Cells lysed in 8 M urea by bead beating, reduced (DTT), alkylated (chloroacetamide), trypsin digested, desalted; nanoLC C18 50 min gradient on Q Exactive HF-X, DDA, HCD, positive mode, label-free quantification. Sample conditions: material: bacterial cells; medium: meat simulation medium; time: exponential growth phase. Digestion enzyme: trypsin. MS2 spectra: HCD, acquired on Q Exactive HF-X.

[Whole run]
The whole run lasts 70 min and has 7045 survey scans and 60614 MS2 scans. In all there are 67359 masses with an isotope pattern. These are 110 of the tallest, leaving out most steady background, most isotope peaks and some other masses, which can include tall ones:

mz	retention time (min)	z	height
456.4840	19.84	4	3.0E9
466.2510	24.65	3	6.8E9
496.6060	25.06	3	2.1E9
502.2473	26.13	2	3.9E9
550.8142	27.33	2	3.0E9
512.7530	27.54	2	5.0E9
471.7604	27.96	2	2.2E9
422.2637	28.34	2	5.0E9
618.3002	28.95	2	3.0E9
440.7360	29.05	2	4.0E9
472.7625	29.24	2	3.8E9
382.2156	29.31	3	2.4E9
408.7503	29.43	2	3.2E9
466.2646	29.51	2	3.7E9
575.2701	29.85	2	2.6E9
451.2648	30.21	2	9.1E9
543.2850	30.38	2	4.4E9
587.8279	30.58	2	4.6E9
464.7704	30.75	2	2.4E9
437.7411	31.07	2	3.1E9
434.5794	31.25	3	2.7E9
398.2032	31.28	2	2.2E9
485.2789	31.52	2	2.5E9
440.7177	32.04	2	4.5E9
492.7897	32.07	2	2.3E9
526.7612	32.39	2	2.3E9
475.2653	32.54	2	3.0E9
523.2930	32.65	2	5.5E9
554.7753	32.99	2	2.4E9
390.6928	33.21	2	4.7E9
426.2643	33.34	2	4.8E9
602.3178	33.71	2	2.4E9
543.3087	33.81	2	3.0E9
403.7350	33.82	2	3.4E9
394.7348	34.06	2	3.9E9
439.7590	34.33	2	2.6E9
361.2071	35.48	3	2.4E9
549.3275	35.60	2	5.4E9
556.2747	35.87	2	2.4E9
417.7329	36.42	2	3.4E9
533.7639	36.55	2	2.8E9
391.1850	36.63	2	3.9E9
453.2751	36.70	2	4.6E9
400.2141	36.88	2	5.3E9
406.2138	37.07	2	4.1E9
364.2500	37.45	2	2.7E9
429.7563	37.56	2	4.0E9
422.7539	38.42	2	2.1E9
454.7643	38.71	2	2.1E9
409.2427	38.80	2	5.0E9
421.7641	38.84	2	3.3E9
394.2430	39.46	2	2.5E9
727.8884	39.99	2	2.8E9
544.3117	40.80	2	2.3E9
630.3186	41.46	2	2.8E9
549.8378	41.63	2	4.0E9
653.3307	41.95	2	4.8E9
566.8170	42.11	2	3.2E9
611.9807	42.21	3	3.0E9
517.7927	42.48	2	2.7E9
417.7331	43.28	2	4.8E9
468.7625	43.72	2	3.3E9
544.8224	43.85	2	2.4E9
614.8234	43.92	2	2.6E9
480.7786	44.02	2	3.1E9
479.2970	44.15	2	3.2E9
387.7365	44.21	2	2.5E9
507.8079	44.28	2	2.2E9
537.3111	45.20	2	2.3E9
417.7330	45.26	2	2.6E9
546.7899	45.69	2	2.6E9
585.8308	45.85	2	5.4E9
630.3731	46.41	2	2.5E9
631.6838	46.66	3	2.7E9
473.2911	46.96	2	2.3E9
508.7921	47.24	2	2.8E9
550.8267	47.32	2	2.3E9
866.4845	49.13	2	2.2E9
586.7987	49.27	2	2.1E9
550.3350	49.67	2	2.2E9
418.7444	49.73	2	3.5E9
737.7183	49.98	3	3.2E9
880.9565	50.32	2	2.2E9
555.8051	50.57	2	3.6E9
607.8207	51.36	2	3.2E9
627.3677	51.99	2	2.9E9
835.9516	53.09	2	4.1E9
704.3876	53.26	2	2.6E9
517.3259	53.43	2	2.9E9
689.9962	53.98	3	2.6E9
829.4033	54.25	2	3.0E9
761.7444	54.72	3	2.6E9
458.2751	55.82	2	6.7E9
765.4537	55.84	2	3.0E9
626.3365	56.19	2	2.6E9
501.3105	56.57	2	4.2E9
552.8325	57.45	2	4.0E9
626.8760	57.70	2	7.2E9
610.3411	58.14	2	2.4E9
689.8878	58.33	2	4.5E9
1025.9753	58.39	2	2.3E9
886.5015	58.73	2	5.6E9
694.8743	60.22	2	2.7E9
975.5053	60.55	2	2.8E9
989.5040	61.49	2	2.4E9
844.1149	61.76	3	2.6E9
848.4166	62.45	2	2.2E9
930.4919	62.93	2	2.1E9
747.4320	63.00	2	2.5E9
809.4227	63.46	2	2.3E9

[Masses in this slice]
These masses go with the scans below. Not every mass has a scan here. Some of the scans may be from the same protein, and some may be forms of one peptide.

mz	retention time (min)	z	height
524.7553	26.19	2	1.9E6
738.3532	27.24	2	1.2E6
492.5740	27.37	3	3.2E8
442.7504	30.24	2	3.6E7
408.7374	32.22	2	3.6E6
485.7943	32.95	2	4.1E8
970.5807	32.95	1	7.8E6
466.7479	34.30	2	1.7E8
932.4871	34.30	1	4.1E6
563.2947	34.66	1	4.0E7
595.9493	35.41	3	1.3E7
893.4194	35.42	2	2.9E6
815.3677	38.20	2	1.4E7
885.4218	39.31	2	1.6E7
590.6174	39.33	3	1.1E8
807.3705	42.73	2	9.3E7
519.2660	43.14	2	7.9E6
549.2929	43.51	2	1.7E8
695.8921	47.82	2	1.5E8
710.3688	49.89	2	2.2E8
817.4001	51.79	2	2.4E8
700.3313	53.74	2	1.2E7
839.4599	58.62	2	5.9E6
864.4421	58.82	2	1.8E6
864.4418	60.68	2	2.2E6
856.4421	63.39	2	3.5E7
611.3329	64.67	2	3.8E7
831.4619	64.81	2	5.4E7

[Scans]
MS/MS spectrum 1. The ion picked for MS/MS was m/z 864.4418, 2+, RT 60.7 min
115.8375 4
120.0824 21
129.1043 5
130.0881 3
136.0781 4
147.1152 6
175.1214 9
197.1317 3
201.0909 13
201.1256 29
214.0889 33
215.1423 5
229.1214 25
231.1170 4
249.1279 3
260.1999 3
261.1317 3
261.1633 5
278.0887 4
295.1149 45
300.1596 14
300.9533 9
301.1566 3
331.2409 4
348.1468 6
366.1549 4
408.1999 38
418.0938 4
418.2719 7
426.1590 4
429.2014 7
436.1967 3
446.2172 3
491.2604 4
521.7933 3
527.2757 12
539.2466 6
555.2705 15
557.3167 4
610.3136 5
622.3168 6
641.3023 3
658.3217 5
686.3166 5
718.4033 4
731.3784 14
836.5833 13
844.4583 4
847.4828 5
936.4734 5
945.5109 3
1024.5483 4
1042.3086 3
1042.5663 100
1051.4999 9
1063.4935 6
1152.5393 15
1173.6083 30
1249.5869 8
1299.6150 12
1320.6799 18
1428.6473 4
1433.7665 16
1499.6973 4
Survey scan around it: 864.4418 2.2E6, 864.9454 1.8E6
Ranking:
  FM(ox)LFMPTISSGPIDR (secure)
Protein: Teichoic acid D-alanyltransferase (C122C_0446, A0ABM9V499)
Identified fragments: {"y1": 175.12, "y5": 557.32, "y7": 731.38, "y8": 844.46, "y9": 945.51, "y10": 1042.57, "y11": 1173.61, "y12": 1320.68, "y13": 1433.77, "b2": 295.11, "b3": 408.20, "b4": 555.27, "b5": 686.32, "y10-H2O": 1024.55, "b2-CH4SO": 231.12, "b5-CH4SO": 622.32, "a4": 527.28, "a5": 658.32, "internal TI-H2O": 197.13, "internal IS": 201.13, "internal TI": 215.14, "internal ID": 229.12, "internal M(ox)L": 261.13, "internal LF": 261.16, "internal M(ox)LFM": 539.25, "immonium F": 120.08}

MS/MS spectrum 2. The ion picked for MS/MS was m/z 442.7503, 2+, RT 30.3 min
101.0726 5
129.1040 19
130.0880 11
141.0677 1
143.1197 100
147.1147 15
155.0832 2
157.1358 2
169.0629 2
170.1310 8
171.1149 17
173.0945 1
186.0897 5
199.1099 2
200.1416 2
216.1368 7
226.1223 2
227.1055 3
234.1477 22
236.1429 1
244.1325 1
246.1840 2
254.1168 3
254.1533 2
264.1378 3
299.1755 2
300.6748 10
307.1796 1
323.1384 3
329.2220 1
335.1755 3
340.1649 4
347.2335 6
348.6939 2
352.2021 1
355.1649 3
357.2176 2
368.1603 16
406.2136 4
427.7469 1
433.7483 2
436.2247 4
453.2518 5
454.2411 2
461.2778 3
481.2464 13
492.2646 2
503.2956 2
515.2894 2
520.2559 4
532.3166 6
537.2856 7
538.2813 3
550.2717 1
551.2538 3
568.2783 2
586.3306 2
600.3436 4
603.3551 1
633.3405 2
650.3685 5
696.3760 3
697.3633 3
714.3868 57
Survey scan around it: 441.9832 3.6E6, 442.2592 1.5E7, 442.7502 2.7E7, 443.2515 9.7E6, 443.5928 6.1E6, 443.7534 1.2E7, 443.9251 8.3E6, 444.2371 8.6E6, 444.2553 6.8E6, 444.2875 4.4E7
Ranking:
  AVQPNEVK (uncertain)
Protein: Maltose/maltodextrin transport system permease protein (MX635_04040, A0AAW8RBE8, Carnobacterium divergens), if the peptide is right
Identified fragments: {"y1": 147.11, "y2": 246.18, "y5": 586.33, "y6": 714.39, "b2": 171.11, "b3": 299.18, "y1-H2O": 129.10, "y1-NH3": 130.09, "y3-H2O": 357.22, "y6-H2O": 696.38, "y6-NH3": 697.36, "y6-H2O^2": 348.69, "b5-H2O": 492.26, "a2": 143.12, "precursor-H2O^2": 433.75, "internal QP": 226.12, "internal QPN": 340.16, "immonium Q": 101.07}

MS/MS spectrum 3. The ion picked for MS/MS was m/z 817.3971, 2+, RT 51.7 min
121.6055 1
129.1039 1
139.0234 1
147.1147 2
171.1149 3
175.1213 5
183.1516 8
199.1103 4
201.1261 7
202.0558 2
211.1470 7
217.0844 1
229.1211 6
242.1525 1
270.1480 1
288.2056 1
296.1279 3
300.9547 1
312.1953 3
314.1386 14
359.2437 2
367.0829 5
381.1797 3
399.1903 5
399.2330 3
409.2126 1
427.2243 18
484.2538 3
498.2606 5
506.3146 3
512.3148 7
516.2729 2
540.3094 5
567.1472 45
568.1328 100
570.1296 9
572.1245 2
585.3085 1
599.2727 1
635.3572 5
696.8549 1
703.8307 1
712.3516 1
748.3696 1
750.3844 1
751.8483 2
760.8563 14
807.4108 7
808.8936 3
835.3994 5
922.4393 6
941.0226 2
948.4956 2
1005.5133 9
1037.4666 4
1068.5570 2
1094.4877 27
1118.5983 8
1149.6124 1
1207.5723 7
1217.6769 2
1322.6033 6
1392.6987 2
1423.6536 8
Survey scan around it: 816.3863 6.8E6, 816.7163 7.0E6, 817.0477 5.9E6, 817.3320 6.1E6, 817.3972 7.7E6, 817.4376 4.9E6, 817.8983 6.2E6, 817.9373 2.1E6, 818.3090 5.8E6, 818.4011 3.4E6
Ranking:
  LPTDIGDDGDEFALR (secure)
Protein: Aminotransferase (C122C_0310, A0A9Q3SUM3)
Identified fragments: {"y1": 175.12, "y2": 288.21, "y3": 359.24, "y4": 506.31, "y5": 635.36, "y6": 750.38, "y7": 807.41, "y8": 922.44, "y9": 1037.47, "y10": 1094.49, "y11": 1207.57, "y12": 1322.60, "y13": 1423.65, "y14^2": 760.86, "b2": 211.15, "b3": 312.20, "b4": 427.22, "b5": 540.31, "y14-H2O^2": 751.85, "b4-H2O": 409.21, "a2": 183.15, "a5": 512.31, "internal PTD-H2O": 296.13, "internal PTD": 314.14, "internal PTDIGD": 599.27}

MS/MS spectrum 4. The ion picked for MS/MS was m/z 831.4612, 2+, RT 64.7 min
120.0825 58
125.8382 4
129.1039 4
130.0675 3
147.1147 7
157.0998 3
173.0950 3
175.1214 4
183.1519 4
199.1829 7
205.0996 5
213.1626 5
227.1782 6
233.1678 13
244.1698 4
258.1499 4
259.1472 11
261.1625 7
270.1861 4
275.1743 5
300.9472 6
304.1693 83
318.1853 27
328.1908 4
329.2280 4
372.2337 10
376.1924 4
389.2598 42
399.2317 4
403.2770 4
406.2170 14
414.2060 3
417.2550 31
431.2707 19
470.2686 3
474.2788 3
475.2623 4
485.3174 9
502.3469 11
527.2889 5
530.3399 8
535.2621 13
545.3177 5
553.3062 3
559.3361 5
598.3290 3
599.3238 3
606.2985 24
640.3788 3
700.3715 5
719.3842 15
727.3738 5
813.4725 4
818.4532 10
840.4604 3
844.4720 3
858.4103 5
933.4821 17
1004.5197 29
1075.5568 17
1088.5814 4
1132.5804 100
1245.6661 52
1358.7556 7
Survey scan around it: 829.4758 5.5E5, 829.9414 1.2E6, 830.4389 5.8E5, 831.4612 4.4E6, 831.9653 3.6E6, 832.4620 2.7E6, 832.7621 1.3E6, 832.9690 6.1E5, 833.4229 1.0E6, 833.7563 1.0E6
Ranking:
  VGFILGAADVIAEMQK (secure)
Protein: Aminotransferase (C122C_0310, A0A9Q3SUM3)
Identified fragments: {"y1": 147.11, "y2": 275.17, "y3": 406.22, "y4": 535.26, "y5": 606.30, "y6": 719.38, "y7": 818.45, "y8": 933.48, "y9": 1004.52, "y10": 1075.56, "y11": 1132.58, "y12": 1245.67, "y13": 1358.76, "b2": 157.10, "b3": 304.17, "b4": 417.26, "b5": 530.34, "b9": 844.47, "y2-NH3": 258.15, "a2": 129.10, "a4": 389.26, "a5": 502.35, "internal IL-CO": 199.18, "internal GF": 205.10, "internal VI": 213.16, "internal IL": 227.18, "internal FI-CO": 233.17, "internal FI": 261.16, "internal GFI": 318.19, "internal DVI": 328.19, "internal ADVI": 399.23, "internal GFIL": 431.27, "immonium F": 120.08}

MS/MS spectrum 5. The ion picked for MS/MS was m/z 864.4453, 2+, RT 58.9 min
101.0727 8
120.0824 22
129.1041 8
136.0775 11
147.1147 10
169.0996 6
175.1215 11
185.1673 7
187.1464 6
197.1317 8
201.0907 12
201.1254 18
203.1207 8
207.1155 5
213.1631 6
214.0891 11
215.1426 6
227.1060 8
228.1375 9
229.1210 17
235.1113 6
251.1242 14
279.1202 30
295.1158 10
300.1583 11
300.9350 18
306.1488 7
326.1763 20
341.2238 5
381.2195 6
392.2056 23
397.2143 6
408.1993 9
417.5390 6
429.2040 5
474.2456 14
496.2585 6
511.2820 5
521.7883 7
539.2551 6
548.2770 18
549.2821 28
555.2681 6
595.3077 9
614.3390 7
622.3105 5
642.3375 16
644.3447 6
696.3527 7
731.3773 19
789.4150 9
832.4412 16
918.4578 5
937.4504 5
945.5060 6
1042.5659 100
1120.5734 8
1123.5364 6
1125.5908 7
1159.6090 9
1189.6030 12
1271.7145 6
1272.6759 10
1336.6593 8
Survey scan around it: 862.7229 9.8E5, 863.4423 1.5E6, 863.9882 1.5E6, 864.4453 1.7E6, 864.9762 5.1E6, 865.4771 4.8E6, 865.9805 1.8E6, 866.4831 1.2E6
The same precursor as scan 1, but 2 min earlier. A modification may sit on another residue here, which would move the fragments between the two sites. The peaks in common include that scan's y1, y7, y9 and y10.
Ranking:
  FMLFM(ox)PTISSGPIDR (probable)
Protein: Teichoic acid D-alanyltransferase (C122C_0446, A0ABM9V499)
Identified fragments: {"y1": 175.12, "y6": 644.34, "y7": 731.38, "y9": 945.51, "y10": 1042.57, "y10^2": 521.79, "y11": 1189.60, "y11^2": 595.31, "b2": 279.12, "b3": 392.21, "y12-CH4SO": 1272.68, "b5-CH4SO": 622.31, "a2": 251.12, "precursor-CH4SO^2": 832.44, "internal PID": 326.18, "internal LFM(ox)": 408.20, "immonium F": 120.08}

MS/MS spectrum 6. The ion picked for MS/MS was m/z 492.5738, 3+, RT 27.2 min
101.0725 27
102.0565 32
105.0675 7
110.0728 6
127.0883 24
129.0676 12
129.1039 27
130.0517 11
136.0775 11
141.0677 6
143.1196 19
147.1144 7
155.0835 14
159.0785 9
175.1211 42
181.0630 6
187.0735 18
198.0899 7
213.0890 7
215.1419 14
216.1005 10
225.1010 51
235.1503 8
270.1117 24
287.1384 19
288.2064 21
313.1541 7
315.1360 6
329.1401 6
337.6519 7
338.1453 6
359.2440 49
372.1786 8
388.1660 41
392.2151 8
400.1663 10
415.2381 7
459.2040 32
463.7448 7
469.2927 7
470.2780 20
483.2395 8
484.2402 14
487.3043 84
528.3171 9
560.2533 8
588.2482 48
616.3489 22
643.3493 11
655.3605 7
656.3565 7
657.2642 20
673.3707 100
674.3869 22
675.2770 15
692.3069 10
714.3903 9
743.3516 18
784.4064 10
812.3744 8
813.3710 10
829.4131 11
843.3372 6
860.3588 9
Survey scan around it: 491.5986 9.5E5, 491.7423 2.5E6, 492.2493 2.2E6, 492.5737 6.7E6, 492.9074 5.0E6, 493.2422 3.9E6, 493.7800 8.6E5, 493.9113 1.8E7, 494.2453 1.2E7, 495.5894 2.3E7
Ranking:
  SHYAESQGEQALR (secure)
Protein: Aminotransferase (C122C_0310, A0A9Q3SUM3)
Identified fragments: {"y1": 175.12, "y2": 288.21, "y3": 359.24, "y4": 487.30, "y5": 616.35, "y6": 673.37, "b2": 225.10, "b3": 388.17, "b4": 459.20, "b5": 588.25, "b6": 675.28, "b6^2": 338.15, "b8": 860.36, "y4-H2O": 469.29, "y4-NH3": 470.28, "y6-H2O": 655.36, "y7-NH3": 784.41, "y7-H2O^2": 392.22, "b6-H2O": 657.26, "b6-H2O^2": 329.14, "b8-NH3": 843.34, "a5": 560.25, "internal GE-CO": 159.08, "internal GE": 187.07, "internal SQ-H2O": 198.09, "internal SQ": 216.10, "internal QGE": 315.14, "immonium Q": 101.07, "immonium E": 102.06, "immonium H": 110.07, "immonium Y": 136.08}

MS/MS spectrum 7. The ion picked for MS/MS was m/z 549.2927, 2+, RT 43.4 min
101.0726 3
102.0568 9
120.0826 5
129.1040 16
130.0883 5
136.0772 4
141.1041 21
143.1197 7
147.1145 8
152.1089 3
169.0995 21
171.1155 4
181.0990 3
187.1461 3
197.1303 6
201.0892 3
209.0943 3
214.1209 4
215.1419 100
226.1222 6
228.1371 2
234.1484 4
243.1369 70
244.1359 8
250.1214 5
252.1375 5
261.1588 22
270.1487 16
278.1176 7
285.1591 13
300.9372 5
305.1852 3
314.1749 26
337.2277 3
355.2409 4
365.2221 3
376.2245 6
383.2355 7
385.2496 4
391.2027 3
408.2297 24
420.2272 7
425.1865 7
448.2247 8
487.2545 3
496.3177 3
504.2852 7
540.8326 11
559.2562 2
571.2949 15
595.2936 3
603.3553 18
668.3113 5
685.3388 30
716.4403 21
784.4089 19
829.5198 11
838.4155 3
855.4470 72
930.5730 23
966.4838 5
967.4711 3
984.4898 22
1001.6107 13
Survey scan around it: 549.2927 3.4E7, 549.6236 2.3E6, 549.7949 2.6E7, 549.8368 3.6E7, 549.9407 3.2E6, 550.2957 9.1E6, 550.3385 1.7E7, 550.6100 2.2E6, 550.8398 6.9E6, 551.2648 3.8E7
Ranking:
  LEAVNYFNK (secure)
Protein: a variant or close relative of Aminotransferase (C122C_0310, A0A9Q3SUM3)
Identified fragments: {"y1": 147.11, "y2": 261.16, "y3": 408.23, "y4": 571.29, "y5": 685.34, "y6": 784.41, "y7": 855.45, "y8": 984.49, "b2": 243.14, "b3": 314.17, "y1-H2O": 129.10, "y1-NH3": 130.09, "y3-NH3": 391.20, "y5-NH3": 668.31, "y7-NH3": 838.42, "y8-H2O": 966.48, "y8-NH3": 967.47, "a2": 215.14, "internal AV-CO": 143.12, "internal AV": 171.12, "internal EA": 201.09, "internal VN": 214.12, "internal NY-CO": 250.12, "internal NY": 278.12, "internal AVN": 285.16, "internal NYF": 425.19, "internal AVNY": 448.22, "immonium E": 102.06, "immonium F": 120.08, "immonium Y": 136.08}

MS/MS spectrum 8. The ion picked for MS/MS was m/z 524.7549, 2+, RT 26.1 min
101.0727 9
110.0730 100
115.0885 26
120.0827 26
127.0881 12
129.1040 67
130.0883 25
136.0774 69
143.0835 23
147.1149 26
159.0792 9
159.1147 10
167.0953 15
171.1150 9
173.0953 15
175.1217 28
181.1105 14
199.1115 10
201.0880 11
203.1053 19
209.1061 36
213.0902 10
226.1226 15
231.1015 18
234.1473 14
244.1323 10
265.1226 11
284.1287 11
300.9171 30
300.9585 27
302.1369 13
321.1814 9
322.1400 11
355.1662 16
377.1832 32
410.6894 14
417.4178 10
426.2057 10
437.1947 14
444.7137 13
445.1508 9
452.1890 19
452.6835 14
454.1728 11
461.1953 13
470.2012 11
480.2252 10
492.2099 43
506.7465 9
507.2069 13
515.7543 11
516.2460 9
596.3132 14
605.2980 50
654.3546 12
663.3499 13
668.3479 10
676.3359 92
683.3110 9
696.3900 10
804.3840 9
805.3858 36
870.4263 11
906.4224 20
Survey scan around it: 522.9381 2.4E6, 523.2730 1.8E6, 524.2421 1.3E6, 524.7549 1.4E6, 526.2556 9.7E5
Ranking:
  AATEAIN(deam)SDR (secure)
Protein: Aminotransferase (C122C_0310, A0A9Q3SUM3)
Identified fragments: {"y1": 175.12, "y3": 377.18, "y4": 492.21, "y5": 605.30, "y6": 676.34, "y7": 805.39, "y8": 906.42, "b2": 143.08, "b3": 244.13, "y8-H2O^2": 444.71, "b3-H2O": 226.12, "b4-H2O": 355.17, "b5-H2O": 426.21, "a2": 115.09, "precursor-H2O^2": 515.75, "precursor-NH3^2": 516.25, "internal ATE-H2O": 284.13, "internal ATE": 302.14}

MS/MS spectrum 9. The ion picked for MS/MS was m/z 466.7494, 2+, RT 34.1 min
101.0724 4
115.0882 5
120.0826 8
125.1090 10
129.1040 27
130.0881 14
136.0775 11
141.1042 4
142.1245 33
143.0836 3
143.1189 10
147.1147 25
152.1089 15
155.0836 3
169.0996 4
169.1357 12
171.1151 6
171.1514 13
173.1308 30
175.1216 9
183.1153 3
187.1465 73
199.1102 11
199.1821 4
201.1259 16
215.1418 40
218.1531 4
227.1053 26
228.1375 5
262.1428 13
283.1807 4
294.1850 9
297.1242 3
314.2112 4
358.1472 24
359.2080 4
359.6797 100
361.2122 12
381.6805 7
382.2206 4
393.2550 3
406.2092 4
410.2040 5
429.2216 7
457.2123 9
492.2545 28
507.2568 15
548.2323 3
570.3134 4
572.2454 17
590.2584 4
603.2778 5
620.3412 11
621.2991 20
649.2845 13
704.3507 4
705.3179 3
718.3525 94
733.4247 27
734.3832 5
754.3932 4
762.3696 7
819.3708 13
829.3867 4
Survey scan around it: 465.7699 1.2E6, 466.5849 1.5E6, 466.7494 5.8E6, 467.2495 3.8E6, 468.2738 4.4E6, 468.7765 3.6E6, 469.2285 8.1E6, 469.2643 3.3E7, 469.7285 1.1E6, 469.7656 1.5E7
Ranking:
  LTPEMVDK (secure)
Protein: Aminotransferase (C122C_0310, A0A9Q3SUM3)
Identified fragments: {"y1": 147.11, "y2": 262.14, "y3": 361.21, "y4": 492.25, "y5": 621.30, "y6": 718.35, "y6^2": 359.68, "y7^2": 410.20, "b2": 215.14, "y1-H2O": 129.10, "y1-NH3": 130.09, "b3-H2O": 294.19, "a2": 187.15, "internal TP-CO": 171.12, "internal TP": 199.11, "internal PE": 227.11, "internal PEM": 358.15, "internal PEMVD": 572.25}

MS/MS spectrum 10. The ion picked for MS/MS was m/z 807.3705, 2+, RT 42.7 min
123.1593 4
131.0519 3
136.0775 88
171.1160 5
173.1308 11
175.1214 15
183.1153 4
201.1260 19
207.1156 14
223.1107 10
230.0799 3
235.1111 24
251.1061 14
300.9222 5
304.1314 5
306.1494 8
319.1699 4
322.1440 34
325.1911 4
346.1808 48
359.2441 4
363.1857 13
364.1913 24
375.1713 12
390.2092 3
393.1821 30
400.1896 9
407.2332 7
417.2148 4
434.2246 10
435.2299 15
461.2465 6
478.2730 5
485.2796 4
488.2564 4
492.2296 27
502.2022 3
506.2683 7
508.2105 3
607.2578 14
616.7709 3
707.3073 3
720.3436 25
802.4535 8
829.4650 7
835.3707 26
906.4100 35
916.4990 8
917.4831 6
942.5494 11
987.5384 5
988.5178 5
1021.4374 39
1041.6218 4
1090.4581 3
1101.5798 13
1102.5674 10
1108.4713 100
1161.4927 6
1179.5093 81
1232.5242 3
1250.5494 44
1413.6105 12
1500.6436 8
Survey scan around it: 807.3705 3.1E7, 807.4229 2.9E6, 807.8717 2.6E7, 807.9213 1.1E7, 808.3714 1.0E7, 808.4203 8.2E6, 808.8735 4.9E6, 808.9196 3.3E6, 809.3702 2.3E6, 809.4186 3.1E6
Ranking:
  ISYAASDADLDEGMR (secure)
Protein: Aminotransferase (C122C_0310, A0A9Q3SUM3)
Identified fragments: {"y1": 175.12, "y3": 363.19, "y4": 492.23, "y5": 607.26, "y6": 720.34, "y7": 835.37, "y8": 906.41, "y9": 1021.44, "y10": 1108.47, "y11": 1179.51, "y12": 1250.55, "y13": 1413.61, "y13^2": 707.31, "y14": 1500.64, "b2": 201.13, "b3": 364.19, "b4": 435.23, "b5": 506.27, "y10-H2O": 1090.46, "y11-H2O": 1161.49, "y12-H2O^2": 616.77, "b2-H2O": 183.12, "b3-H2O": 346.18, "b4-H2O": 417.21, "b5-H2O": 488.26, "a2": 173.13, "a4": 407.23, "a5": 478.27, "internal YA-CO": 207.12, "internal SY-CO": 223.11, "internal YA": 235.11, "internal SY": 251.11, "internal SYA-H2O": 304.13, "internal YAA": 306.15, "internal SYA": 322.14, "internal SYAA": 393.18, "immonium Y": 136.08}

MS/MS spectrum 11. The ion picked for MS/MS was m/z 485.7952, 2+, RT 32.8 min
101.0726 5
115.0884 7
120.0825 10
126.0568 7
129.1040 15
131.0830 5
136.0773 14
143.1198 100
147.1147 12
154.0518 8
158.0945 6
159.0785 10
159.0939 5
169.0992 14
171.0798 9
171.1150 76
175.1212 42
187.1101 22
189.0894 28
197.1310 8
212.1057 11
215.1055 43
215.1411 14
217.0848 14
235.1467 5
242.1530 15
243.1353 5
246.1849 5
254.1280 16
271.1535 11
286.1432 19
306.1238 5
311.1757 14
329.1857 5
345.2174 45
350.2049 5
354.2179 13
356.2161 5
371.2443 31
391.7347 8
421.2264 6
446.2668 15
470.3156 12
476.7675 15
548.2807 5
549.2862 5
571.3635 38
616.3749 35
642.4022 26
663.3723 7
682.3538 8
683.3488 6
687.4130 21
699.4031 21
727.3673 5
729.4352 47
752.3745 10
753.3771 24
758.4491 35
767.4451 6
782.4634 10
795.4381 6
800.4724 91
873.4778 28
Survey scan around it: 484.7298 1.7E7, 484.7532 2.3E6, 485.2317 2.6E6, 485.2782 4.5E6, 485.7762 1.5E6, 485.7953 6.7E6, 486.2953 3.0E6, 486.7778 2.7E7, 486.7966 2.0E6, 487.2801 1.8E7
Ranking:
  AVASATVPVR (secure)
Protein: Aminotransferase (C122C_0310, A0A9Q3SUM3)
Identified fragments: {"y1": 175.12, "y3": 371.24, "y4": 470.32, "y5": 571.36, "y6": 642.40, "y7": 729.44, "y8": 800.47, "b2": 171.12, "b3": 242.15, "b4": 329.19, "y1-NH3": 158.09, "y3-NH3": 354.22, "y7-H2O^2": 356.22, "y8-H2O": 782.46, "y8-H2O^2": 391.73, "b4-H2O": 311.18, "a2": 143.12, "internal AS-CO": 131.08, "internal AS": 159.08, "internal VP": 197.13}
Likely interfering peptide: VDAAGLTPTK/2 at m/z 486.78, with y1 147.11, b2 215.11, b3 286.14, y3 345.22, y4 446.27, y6 616.37, y7 687.41, y8 758.45, y9 873.48

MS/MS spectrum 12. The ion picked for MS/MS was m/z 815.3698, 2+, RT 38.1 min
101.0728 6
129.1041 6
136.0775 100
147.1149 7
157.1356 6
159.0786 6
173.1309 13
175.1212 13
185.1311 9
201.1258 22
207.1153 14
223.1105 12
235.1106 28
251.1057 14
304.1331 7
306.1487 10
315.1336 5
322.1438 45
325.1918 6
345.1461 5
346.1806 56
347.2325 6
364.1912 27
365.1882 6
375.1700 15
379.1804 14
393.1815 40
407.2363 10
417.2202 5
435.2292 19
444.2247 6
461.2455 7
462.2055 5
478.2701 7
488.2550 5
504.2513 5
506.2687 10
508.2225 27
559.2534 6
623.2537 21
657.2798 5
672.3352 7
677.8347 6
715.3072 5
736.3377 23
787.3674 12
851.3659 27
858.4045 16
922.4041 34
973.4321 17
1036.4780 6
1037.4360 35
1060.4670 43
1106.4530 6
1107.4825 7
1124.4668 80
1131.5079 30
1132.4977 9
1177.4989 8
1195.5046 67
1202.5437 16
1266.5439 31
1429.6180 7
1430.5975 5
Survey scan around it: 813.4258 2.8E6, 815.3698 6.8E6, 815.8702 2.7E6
Compared with scan 10, this peptide measures about 16.00 Da heavier. The peaks in common include scan 10's b2, b3, b4, b5 and y1. Shifted by that mass: scan 10's y3 to 379.18, y4 to 508.22, y5 to 623.25, y6 to 736.34, y7 to 851.37.
Ranking:
  ISYAASDADLDEGM(ox)R (secure)
Protein: Aminotransferase (C122C_0310, A0A9Q3SUM3)
Identified fragments: {"y1": 175.12, "y3": 379.18, "y4": 508.22, "y5": 623.25, "y6": 736.34, "y7": 851.37, "y8": 922.40, "y9": 1037.44, "y10": 1124.47, "y11": 1195.50, "y12": 1266.54, "y13": 1429.62, "y13^2": 715.31, "b2": 201.13, "b3": 364.19, "b4": 435.23, "b5": 506.27, "y4-CH4SO": 444.22, "y5-CH4SO": 559.25, "y6-CH4SO": 672.34, "y7-CH4SO": 787.37, "y8-CH4SO": 858.40, "y9-CH4SO": 973.43, "y10-CH4SO": 1060.47, "y10-H2O": 1106.45, "y11-CH4SO": 1131.51, "y11-H2O": 1177.50, "y12-CH4SO": 1202.54, "b3-H2O": 346.18, "b4-H2O": 417.22, "b5-H2O": 488.26, "a2": 173.13, "a4": 407.24, "a5": 478.27, "internal AS": 159.08, "internal YA-CO": 207.12, "internal SY-CO": 223.11, "internal YA": 235.11, "internal SY": 251.11, "internal SYA-H2O": 304.13, "internal YAA": 306.15, "internal SYA": 322.14, "internal AASD": 345.15, "internal SYAA": 393.18, "immonium Y": 136.08}

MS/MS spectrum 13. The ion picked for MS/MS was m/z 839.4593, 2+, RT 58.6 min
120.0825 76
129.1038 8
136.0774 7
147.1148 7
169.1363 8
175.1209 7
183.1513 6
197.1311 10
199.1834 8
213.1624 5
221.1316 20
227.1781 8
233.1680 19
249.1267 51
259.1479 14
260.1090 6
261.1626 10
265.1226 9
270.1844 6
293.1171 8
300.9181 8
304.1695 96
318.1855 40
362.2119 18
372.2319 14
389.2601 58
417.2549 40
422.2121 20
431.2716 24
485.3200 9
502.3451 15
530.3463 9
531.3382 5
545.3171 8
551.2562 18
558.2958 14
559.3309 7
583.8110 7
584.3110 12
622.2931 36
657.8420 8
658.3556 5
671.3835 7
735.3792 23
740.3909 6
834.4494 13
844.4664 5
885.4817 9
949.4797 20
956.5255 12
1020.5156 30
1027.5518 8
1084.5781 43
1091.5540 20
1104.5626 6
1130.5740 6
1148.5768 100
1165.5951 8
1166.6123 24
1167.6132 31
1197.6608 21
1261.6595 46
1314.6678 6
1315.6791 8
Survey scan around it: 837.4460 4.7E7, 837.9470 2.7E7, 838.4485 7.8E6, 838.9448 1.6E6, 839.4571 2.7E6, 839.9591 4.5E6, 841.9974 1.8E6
Compared with scan 4, this peptide measures about 16.00 Da heavier. Recurring here: scan 4's b3, b4, b9 and y1. Moved by the same mass: that scan's y3 to 422.21, y4 to 551.26, y5 to 622.29, y6 to 735.38, y7 to 834.45.
Ranking:
  VGFILGAADVIAEM(ox)QK (secure)
Protein: Aminotransferase (C122C_0310, A0A9Q3SUM3)
Identified fragments: {"y1": 147.11, "y3": 422.21, "y4": 551.26, "y5": 622.29, "y6": 735.38, "y7": 834.45, "y8": 949.48, "y9": 1020.52, "y10": 1091.55, "y11": 1148.58, "y12": 1261.66, "b3": 304.17, "b4": 417.25, "b9": 844.47, "y5-CH4SO": 558.30, "y6-CH4SO": 671.38, "y8-CH4SO": 885.48, "y10-CH4SO": 1027.55, "y11-CH4SO": 1084.58, "y11-H2O": 1130.57, "y12-CH4SO": 1197.66, "a2": 129.10, "a4": 389.26, "internal IL-CO": 199.18, "internal VI": 213.16, "internal IL": 227.18, "internal FI-CO": 233.17, "internal FI": 261.16, "internal GFI": 318.19, "internal GFIL": 431.27, "immonium F": 120.08}

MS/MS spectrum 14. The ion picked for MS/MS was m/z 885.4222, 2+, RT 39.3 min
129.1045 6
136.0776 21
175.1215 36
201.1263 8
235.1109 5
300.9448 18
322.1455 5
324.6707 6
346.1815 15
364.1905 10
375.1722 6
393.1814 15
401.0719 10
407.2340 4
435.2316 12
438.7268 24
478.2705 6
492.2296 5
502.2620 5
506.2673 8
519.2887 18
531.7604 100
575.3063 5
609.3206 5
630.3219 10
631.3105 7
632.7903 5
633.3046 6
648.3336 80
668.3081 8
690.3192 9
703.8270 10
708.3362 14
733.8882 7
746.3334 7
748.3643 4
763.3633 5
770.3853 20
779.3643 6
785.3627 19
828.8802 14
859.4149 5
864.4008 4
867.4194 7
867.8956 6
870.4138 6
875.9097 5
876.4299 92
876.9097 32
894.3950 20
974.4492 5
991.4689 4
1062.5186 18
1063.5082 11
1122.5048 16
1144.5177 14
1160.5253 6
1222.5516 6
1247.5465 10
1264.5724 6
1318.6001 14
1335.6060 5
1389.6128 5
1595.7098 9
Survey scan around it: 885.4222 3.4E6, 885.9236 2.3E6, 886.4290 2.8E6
Compared with scan 10, the neutral mass is about 156.10 Da heavier. Recurring here: that scan's b2, b3, b4, b5 and y1. Shifted by that mass: scan 10's y3 to 519.29 (y4 here), y4 to 648.33 (y5 here), y5 to 763.36 (y6 here), y7 to 991.47 (y8 here), y8 to 1062.52 (y9 here).
Ranking:
  ISYAASDADLDEGMRR (secure)
Protein: Aminotransferase (C122C_0310, A0A9Q3SUM3)
Identified fragments: {"y1": 175.12, "y4": 519.29, "y5": 648.33, "y6": 763.36, "y8": 991.47, "y9": 1062.52, "y9^2": 531.76, "y11": 1264.57, "y11^2": 632.79, "y12": 1335.61, "y12^2": 668.31, "y13^2": 703.83, "y14^2": 785.36, "y15^2": 828.88, "b2": 201.13, "b3": 364.19, "b4": 435.23, "b5": 506.27, "b7": 708.34, "b8": 779.36, "b9": 894.40, "b11": 1122.50, "b15": 1595.71, "y4-NH3": 502.26, "y5-H2O": 630.32, "y5-NH3": 631.31, "y6-NH3": 746.33, "y7-NH3": 859.41, "y8-NH3": 974.45, "y10-NH3": 1160.53, "y11-NH3": 1247.55, "y12-NH3": 1318.60, "y13-NH3": 1389.61, "b3-H2O": 346.18, "b7-H2O": 690.32, "a4": 407.23, "a5": 478.27, "precursor-NH3^2": 876.91, "internal YA": 235.11, "internal SYA": 322.15, "internal SYAA": 393.18, "immonium Y": 136.08}

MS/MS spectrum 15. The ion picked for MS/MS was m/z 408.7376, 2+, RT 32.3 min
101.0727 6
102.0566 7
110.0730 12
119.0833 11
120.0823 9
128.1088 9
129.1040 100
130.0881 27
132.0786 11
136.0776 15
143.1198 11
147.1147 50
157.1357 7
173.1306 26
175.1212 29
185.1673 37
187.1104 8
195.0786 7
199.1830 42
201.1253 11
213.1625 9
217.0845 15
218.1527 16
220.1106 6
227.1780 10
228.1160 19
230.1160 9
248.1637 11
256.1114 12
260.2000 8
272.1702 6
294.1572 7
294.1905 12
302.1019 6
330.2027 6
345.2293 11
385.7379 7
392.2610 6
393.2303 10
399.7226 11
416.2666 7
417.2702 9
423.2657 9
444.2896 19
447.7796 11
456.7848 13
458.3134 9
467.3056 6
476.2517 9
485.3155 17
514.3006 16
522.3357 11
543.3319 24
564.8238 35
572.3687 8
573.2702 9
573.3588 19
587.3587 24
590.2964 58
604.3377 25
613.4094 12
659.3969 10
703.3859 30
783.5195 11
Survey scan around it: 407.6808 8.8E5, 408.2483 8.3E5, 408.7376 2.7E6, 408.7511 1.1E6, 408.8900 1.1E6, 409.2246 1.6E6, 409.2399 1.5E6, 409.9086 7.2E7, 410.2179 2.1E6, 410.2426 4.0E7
Ranking:
  TQEIGIR (probable)
Protein: ABC transporter permease (C122C_1153, A0A9Q3XV71)
Identified fragments: {"y1": 175.12, "y3": 345.23, "y4": 458.31, "y5": 587.36, "b2": 230.12, "immonium Q": 101.07, "immonium E": 102.06}

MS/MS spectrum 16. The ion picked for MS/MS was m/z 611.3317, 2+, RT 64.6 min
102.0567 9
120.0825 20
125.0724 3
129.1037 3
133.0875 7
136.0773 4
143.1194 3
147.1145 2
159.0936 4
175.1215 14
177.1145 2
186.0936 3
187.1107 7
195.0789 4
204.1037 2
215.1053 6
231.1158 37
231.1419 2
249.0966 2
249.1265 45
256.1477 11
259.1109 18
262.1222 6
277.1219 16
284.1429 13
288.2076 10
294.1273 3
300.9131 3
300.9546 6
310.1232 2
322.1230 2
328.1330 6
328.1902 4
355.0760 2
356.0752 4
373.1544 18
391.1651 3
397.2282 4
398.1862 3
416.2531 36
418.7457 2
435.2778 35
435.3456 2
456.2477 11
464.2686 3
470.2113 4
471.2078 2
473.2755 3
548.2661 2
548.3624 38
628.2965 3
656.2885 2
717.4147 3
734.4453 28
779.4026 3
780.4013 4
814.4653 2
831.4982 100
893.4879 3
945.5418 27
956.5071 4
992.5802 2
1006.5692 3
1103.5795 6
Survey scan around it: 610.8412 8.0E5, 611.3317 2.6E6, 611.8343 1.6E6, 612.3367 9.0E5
Ranking:
  EFNPWLFLR (secure)
Protein: Teichoic acid D-alanyltransferase (C122C_0446, A0ABM9V499)
Identified fragments: {"y1": 175.12, "y2": 288.21, "y3": 435.28, "y4": 548.36, "y5": 734.45, "y6": 831.50, "y6^2": 416.25, "y7": 945.54, "y7^2": 473.28, "b2": 277.12, "b3": 391.17, "y5-NH3": 717.41, "y6-NH3": 814.47, "b2-H2O": 259.11, "b3-H2O": 373.15, "b4-H2O": 470.21, "b5-H2O": 656.29, "a1": 102.06, "a2": 249.13, "internal PW-CO": 256.15, "internal FN": 262.12, "internal PW": 284.14, "internal PWL": 397.23, "internal NPW": 398.19, "immonium F": 120.08, "immonium W": 159.09}

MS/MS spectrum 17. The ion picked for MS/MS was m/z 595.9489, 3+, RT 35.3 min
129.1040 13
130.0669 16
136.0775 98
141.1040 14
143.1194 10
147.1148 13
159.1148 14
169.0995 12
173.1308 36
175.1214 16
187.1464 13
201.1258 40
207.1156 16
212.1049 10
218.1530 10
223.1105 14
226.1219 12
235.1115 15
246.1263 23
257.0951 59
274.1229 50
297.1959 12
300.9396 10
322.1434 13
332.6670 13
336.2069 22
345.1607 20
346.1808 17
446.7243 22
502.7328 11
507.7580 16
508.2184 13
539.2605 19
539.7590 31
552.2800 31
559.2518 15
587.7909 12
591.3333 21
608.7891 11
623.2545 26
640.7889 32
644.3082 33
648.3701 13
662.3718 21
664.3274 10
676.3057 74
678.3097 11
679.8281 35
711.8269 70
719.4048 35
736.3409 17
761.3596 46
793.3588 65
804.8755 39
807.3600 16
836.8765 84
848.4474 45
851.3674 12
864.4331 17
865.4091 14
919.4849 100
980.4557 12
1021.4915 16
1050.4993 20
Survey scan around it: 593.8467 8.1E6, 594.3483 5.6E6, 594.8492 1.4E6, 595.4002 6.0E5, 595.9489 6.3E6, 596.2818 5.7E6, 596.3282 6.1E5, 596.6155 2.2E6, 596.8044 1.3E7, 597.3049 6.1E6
Compared with scan 14, the neutral mass is about 16.00 Da heavier. Recurring here: scan 14's b2 and y1. Moved by the same mass, divided by the ion's charge: that scan's y5 to 664.33, y9^2 to 539.76, y11^2 to 640.79, y12^2 to 676.31, y13^2 to 711.83.
Ranking:
  ISYAASDADLDEGM(ox)RR (secure)
Protein: Aminotransferase (C122C_0310, A0A9Q3SUM3)
Identified fragments: {"y1": 175.12, "y5": 664.33, "y5^2": 332.67, "y7^2": 446.72, "y9^2": 539.76, "y11^2": 640.79, "y12^2": 676.31, "y13^2": 711.83, "y14^2": 793.36, "y15^2": 836.88, "b2": 201.13, "y9-CH4SO^2": 507.76, "y11-CH4SO^2": 608.79, "y12-CH4SO^2": 644.31, "y13-CH4SO^2": 679.83, "y15-CH4SO^2": 804.88, "b3-H2O": 346.18, "b8-H2O": 761.36, "a2": 173.13, "internal SYA": 322.14, "immonium Y": 136.08}

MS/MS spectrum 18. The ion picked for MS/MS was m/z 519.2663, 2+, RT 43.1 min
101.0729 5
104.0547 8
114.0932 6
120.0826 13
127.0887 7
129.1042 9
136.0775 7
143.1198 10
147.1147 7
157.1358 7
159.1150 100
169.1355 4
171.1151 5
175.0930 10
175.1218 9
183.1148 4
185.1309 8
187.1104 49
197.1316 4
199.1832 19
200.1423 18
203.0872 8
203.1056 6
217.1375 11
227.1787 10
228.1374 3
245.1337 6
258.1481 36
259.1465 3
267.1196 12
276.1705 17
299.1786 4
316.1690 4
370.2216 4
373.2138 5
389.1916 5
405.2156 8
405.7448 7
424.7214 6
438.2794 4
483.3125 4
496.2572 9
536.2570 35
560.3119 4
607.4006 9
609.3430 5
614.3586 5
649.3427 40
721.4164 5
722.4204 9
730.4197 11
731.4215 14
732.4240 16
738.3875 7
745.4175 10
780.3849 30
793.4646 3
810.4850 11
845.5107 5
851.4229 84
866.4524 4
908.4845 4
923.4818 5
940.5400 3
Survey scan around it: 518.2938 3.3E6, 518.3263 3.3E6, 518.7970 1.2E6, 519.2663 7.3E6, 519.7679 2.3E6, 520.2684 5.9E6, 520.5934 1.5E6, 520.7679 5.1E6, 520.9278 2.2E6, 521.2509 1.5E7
Ranking:
  SVAMIMETR (secure)
Protein: Teichoic acid D-alanyltransferase (C122C_0446, A0ABM9V499)
Identified fragments: {"y1": 175.12, "y2": 276.17, "y3": 405.22, "y4": 536.26, "y5": 649.34, "y6": 780.38, "y7": 851.42, "b2": 187.11, "b3": 258.15, "b4": 389.19, "y2-NH3": 259.15, "y5-H2O^2": 316.17, "a2": 159.12, "internal VA-CO": 143.12, "internal VA": 171.12, "internal AM-CO": 175.09, "internal AM": 203.09, "internal MI": 245.13, "immonium M": 104.05}

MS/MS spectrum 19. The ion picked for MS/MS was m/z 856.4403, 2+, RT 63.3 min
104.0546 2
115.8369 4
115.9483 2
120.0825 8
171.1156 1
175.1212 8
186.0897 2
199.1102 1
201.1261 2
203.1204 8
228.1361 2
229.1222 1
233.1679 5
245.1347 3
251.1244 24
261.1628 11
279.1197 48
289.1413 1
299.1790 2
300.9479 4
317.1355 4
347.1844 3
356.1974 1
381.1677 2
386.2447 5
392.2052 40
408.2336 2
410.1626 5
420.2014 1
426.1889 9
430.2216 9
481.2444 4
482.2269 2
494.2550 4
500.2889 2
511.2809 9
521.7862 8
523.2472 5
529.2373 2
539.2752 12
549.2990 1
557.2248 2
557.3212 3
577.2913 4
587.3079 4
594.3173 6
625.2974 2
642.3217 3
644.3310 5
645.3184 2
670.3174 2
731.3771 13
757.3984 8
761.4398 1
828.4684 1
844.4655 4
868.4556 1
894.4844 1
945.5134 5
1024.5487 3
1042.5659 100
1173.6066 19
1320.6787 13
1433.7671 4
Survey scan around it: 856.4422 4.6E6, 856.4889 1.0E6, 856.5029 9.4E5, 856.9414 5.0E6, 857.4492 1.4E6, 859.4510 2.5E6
Relative to scan 1, the neutral mass is about 16.00 Da lighter. Recurring here: scan 1's y1, y7, y8, y9, y10, y11, y12 and y13. Moved by the same mass: that scan's b2 to 279.12, b3 to 392.21, b4 to 539.28, b5 to 670.32.
Ranking:
  FMLFMPTISSGPIDR (secure)
Protein: Teichoic acid D-alanyltransferase (C122C_0446, A0ABM9V499)
Identified fragments: {"y1": 175.12, "y4": 500.29, "y7": 731.38, "y8": 844.47, "y9": 945.51, "y10": 1042.57, "y10^2": 521.79, "y11": 1173.61, "y11^2": 587.31, "y12": 1320.68, "y13": 1433.77, "b2": 279.12, "b3": 392.21, "b4": 539.28, "b5": 670.32, "y10-H2O": 1024.55, "a2": 251.12, "a4": 511.28, "a5": 642.32, "internal PT-CO": 171.12, "internal PT": 199.11, "internal IS": 201.13, "internal ID": 229.12, "internal LF-CO": 233.17, "internal ML": 245.13, "internal LF": 261.16, "internal MLFM": 523.25, "immonium M": 104.05, "immonium F": 120.08}

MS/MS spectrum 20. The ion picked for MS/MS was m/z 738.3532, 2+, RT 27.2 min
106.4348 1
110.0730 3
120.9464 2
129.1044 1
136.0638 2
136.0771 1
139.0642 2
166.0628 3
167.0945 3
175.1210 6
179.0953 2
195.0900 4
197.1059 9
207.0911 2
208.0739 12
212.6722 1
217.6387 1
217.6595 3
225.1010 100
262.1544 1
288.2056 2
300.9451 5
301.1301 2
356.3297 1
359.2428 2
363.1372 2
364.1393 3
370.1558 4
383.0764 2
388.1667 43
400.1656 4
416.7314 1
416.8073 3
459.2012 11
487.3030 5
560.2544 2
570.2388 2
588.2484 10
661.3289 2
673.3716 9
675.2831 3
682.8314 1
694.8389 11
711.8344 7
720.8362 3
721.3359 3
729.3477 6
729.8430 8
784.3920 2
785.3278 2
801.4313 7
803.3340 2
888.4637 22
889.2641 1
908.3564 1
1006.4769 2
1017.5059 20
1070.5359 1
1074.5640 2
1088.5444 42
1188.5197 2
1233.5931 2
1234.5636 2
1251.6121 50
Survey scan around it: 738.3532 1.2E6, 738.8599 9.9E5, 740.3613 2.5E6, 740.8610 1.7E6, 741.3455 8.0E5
The same neutral mass as scan 6, at another charge and at about the same time. Shared peaks include scan 6's b4, b5, b6, y1, y2, y3, y4 and y6.
Ranking:
  SHYAESQGEQALR (probable)
Protein: Aminotransferase (C122C_0310, A0A9Q3SUM3)
Identified fragments: {"y1": 175.12, "y2": 288.21, "y3": 359.24, "y4": 487.30, "y6": 673.37, "y7": 801.43, "y8": 888.46, "y9": 1017.51, "y10": 1088.54, "y11": 1251.61, "y12^2": 694.84, "b2": 225.10, "b3": 388.17, "b4": 459.20, "b5": 588.25, "b6": 675.28, "b7": 803.33, "y10-H2O": 1070.54, "y11-H2O": 1233.59, "b2-H2O": 207.09, "b3-H2O": 370.16, "b5-H2O": 570.24, "b7-H2O": 785.33, "a2": 197.11, "a5": 560.25, "precursor-H2O^2": 729.35, "precursor-NH3^2": 729.84, "immonium H": 110.07, "immonium Y": 136.08}

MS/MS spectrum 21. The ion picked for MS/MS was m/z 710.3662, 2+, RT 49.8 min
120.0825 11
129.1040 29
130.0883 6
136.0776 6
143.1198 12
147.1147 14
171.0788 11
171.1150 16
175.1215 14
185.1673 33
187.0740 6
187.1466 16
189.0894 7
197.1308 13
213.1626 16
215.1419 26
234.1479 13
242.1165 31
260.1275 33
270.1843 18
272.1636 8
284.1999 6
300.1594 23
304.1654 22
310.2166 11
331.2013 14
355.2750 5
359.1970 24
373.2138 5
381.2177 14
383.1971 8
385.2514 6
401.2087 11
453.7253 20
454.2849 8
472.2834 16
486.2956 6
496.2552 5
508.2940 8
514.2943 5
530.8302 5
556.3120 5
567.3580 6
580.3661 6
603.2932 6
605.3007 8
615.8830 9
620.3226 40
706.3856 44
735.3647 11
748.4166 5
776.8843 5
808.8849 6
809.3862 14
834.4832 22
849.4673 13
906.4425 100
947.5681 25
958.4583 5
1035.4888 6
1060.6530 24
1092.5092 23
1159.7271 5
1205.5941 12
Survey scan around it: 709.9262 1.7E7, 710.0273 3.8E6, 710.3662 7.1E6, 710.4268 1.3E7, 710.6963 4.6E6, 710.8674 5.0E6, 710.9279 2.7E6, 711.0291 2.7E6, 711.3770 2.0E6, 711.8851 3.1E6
Ranking:
  LTLGEPGFSVDER (secure)
Protein: Aminotransferase (C122C_0310, A0A9Q3SUM3)
Identified fragments: {"y1": 175.12, "y2": 304.17, "y5": 605.30, "y7": 809.39, "y8": 906.44, "y8^2": 453.73, "y9": 1035.49, "y10": 1092.51, "y11": 1205.59, "b2": 215.14, "b4": 385.25, "b5": 514.29, "b2-H2O": 197.13, "b3-H2O": 310.22, "a2": 187.15, "a5": 486.30, "internal TLG": 272.16, "internal LGE": 300.16, "internal TLGE": 401.21, "immonium F": 120.08}
Likely interfering peptide: TSAVLLKPIDFSK/2 at m/z 709.93, with y1 147.11, b2 189.09, y2 234.15, b3 260.13, b4 359.20, y3 381.22, b5 472.28, y6 706.39, y7 834.48, y8 947.57, y9 1060.65, y10 1159.73

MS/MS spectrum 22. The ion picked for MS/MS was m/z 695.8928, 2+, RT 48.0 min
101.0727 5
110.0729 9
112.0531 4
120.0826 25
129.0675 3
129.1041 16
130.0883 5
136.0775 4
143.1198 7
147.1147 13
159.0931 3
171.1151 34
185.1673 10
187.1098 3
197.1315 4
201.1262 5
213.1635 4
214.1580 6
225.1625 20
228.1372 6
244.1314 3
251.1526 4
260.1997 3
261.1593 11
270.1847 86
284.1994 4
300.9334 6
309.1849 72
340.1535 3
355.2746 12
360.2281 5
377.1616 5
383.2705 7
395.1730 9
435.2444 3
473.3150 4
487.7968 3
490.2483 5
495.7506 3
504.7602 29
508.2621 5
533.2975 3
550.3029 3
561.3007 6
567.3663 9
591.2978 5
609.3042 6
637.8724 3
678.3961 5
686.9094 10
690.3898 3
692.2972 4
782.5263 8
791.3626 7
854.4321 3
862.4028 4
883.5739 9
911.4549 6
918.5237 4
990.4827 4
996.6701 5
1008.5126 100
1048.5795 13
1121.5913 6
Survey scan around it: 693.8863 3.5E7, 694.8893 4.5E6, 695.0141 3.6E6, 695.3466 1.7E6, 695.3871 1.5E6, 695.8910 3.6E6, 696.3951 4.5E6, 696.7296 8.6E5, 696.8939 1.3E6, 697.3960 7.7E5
Ranking:
  VAVIPGSSFSEVAK (secure)
Protein: Aminotransferase (C122C_0310, A0A9Q3SUM3)
Identified fragments: {"y1": 147.11, "y5": 533.30, "y8": 854.43, "y9": 911.45, "y10": 1008.51, "y10^2": 504.76, "y11": 1121.59, "y11^2": 561.30, "b2": 171.12, "b3": 270.18, "b4": 383.27, "y1-H2O": 129.10, "y1-NH3": 130.09, "y2-NH3": 201.13, "y10-H2O^2": 495.75, "a2": 143.12, "a4": 355.27, "internal VI-CO": 185.17, "internal VI": 213.16, "internal AVI": 284.20, "immonium F": 120.08}

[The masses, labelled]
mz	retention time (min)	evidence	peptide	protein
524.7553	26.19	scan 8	AATEAIN(deam)SDR	Aminotransferase (A0A9Q3SUM3)
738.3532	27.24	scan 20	SHYAESQGEQALR	Aminotransferase (A0A9Q3SUM3)
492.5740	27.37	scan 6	SHYAESQGEQALR	Aminotransferase (A0A9Q3SUM3)
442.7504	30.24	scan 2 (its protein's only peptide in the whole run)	AVQPNEVK (only a guess)	Maltose/maltodextrin transport system permease protein (A0AAW8RBE8), if the peptide is right (rests on one peptide)
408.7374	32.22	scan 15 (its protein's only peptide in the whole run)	TQEIGIR	ABC transporter permease (A0A9Q3XV71) (rests on one peptide)
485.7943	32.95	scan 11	AVASATVPVR	Aminotransferase (A0A9Q3SUM3)
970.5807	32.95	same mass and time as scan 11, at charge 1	AVASATVPVR	Aminotransferase (A0A9Q3SUM3)
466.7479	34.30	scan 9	LTPEMVDK	Aminotransferase (A0A9Q3SUM3)
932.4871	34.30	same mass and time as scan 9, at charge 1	LTPEMVDK	Aminotransferase (A0A9Q3SUM3)
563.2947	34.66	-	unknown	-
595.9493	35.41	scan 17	ISYAASDADLDEGM(ox)RR	Aminotransferase (A0A9Q3SUM3)
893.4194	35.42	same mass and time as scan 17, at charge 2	ISYAASDADLDEGM(ox)RR	Aminotransferase (A0A9Q3SUM3)
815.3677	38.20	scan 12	ISYAASDADLDEGM(ox)R	Aminotransferase (A0A9Q3SUM3)
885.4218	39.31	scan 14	ISYAASDADLDEGMRR	Aminotransferase (A0A9Q3SUM3)
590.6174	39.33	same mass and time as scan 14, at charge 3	ISYAASDADLDEGMRR	Aminotransferase (A0A9Q3SUM3)
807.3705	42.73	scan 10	ISYAASDADLDEGMR	Aminotransferase (A0A9Q3SUM3)
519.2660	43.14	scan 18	SVAMIMETR	Teichoic acid D-alanyltransferase (A0ABM9V499)
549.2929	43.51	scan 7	LEAVNYFNK	a variant or close relative of Aminotransferase (A0A9Q3SUM3)
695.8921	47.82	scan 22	VAVIPGSSFSEVAK	Aminotransferase (A0A9Q3SUM3)
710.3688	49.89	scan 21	LTLGEPGFSVDER	Aminotransferase (A0A9Q3SUM3)
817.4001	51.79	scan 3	LPTDIGDDGDEFALR	Aminotransferase (A0A9Q3SUM3)
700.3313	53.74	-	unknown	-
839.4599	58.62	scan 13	VGFILGAADVIAEM(ox)QK	Aminotransferase (A0A9Q3SUM3)
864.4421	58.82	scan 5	FMLFM(ox)PTISSGPIDR	Teichoic acid D-alanyltransferase (A0ABM9V499)
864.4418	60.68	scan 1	FM(ox)LFMPTISSGPIDR	Teichoic acid D-alanyltransferase (A0ABM9V499)
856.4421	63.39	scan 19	FMLFMPTISSGPIDR	Teichoic acid D-alanyltransferase (A0ABM9V499)
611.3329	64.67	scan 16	EFNPWLFLR	Teichoic acid D-alanyltransferase (A0ABM9V499)
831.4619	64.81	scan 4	VGFILGAADVIAEMQK	Aminotransferase (A0A9Q3SUM3)

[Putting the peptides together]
- Scans 1, 5, 16, 18 and 19: 3 peptides of Teichoic acid D-alanyltransferase (C122C_0446, A0ABM9V499). These scans cover residues 128-136 and 142-165 of its 401 residues.
- Scans 3, 4, 6, 7, 8, 9, 10, 11, 12, 13, 14, 17, 20, 21 and 22: 11 peptides of Aminotransferase (C122C_0310, A0A9Q3SUM3) or of its close relatives.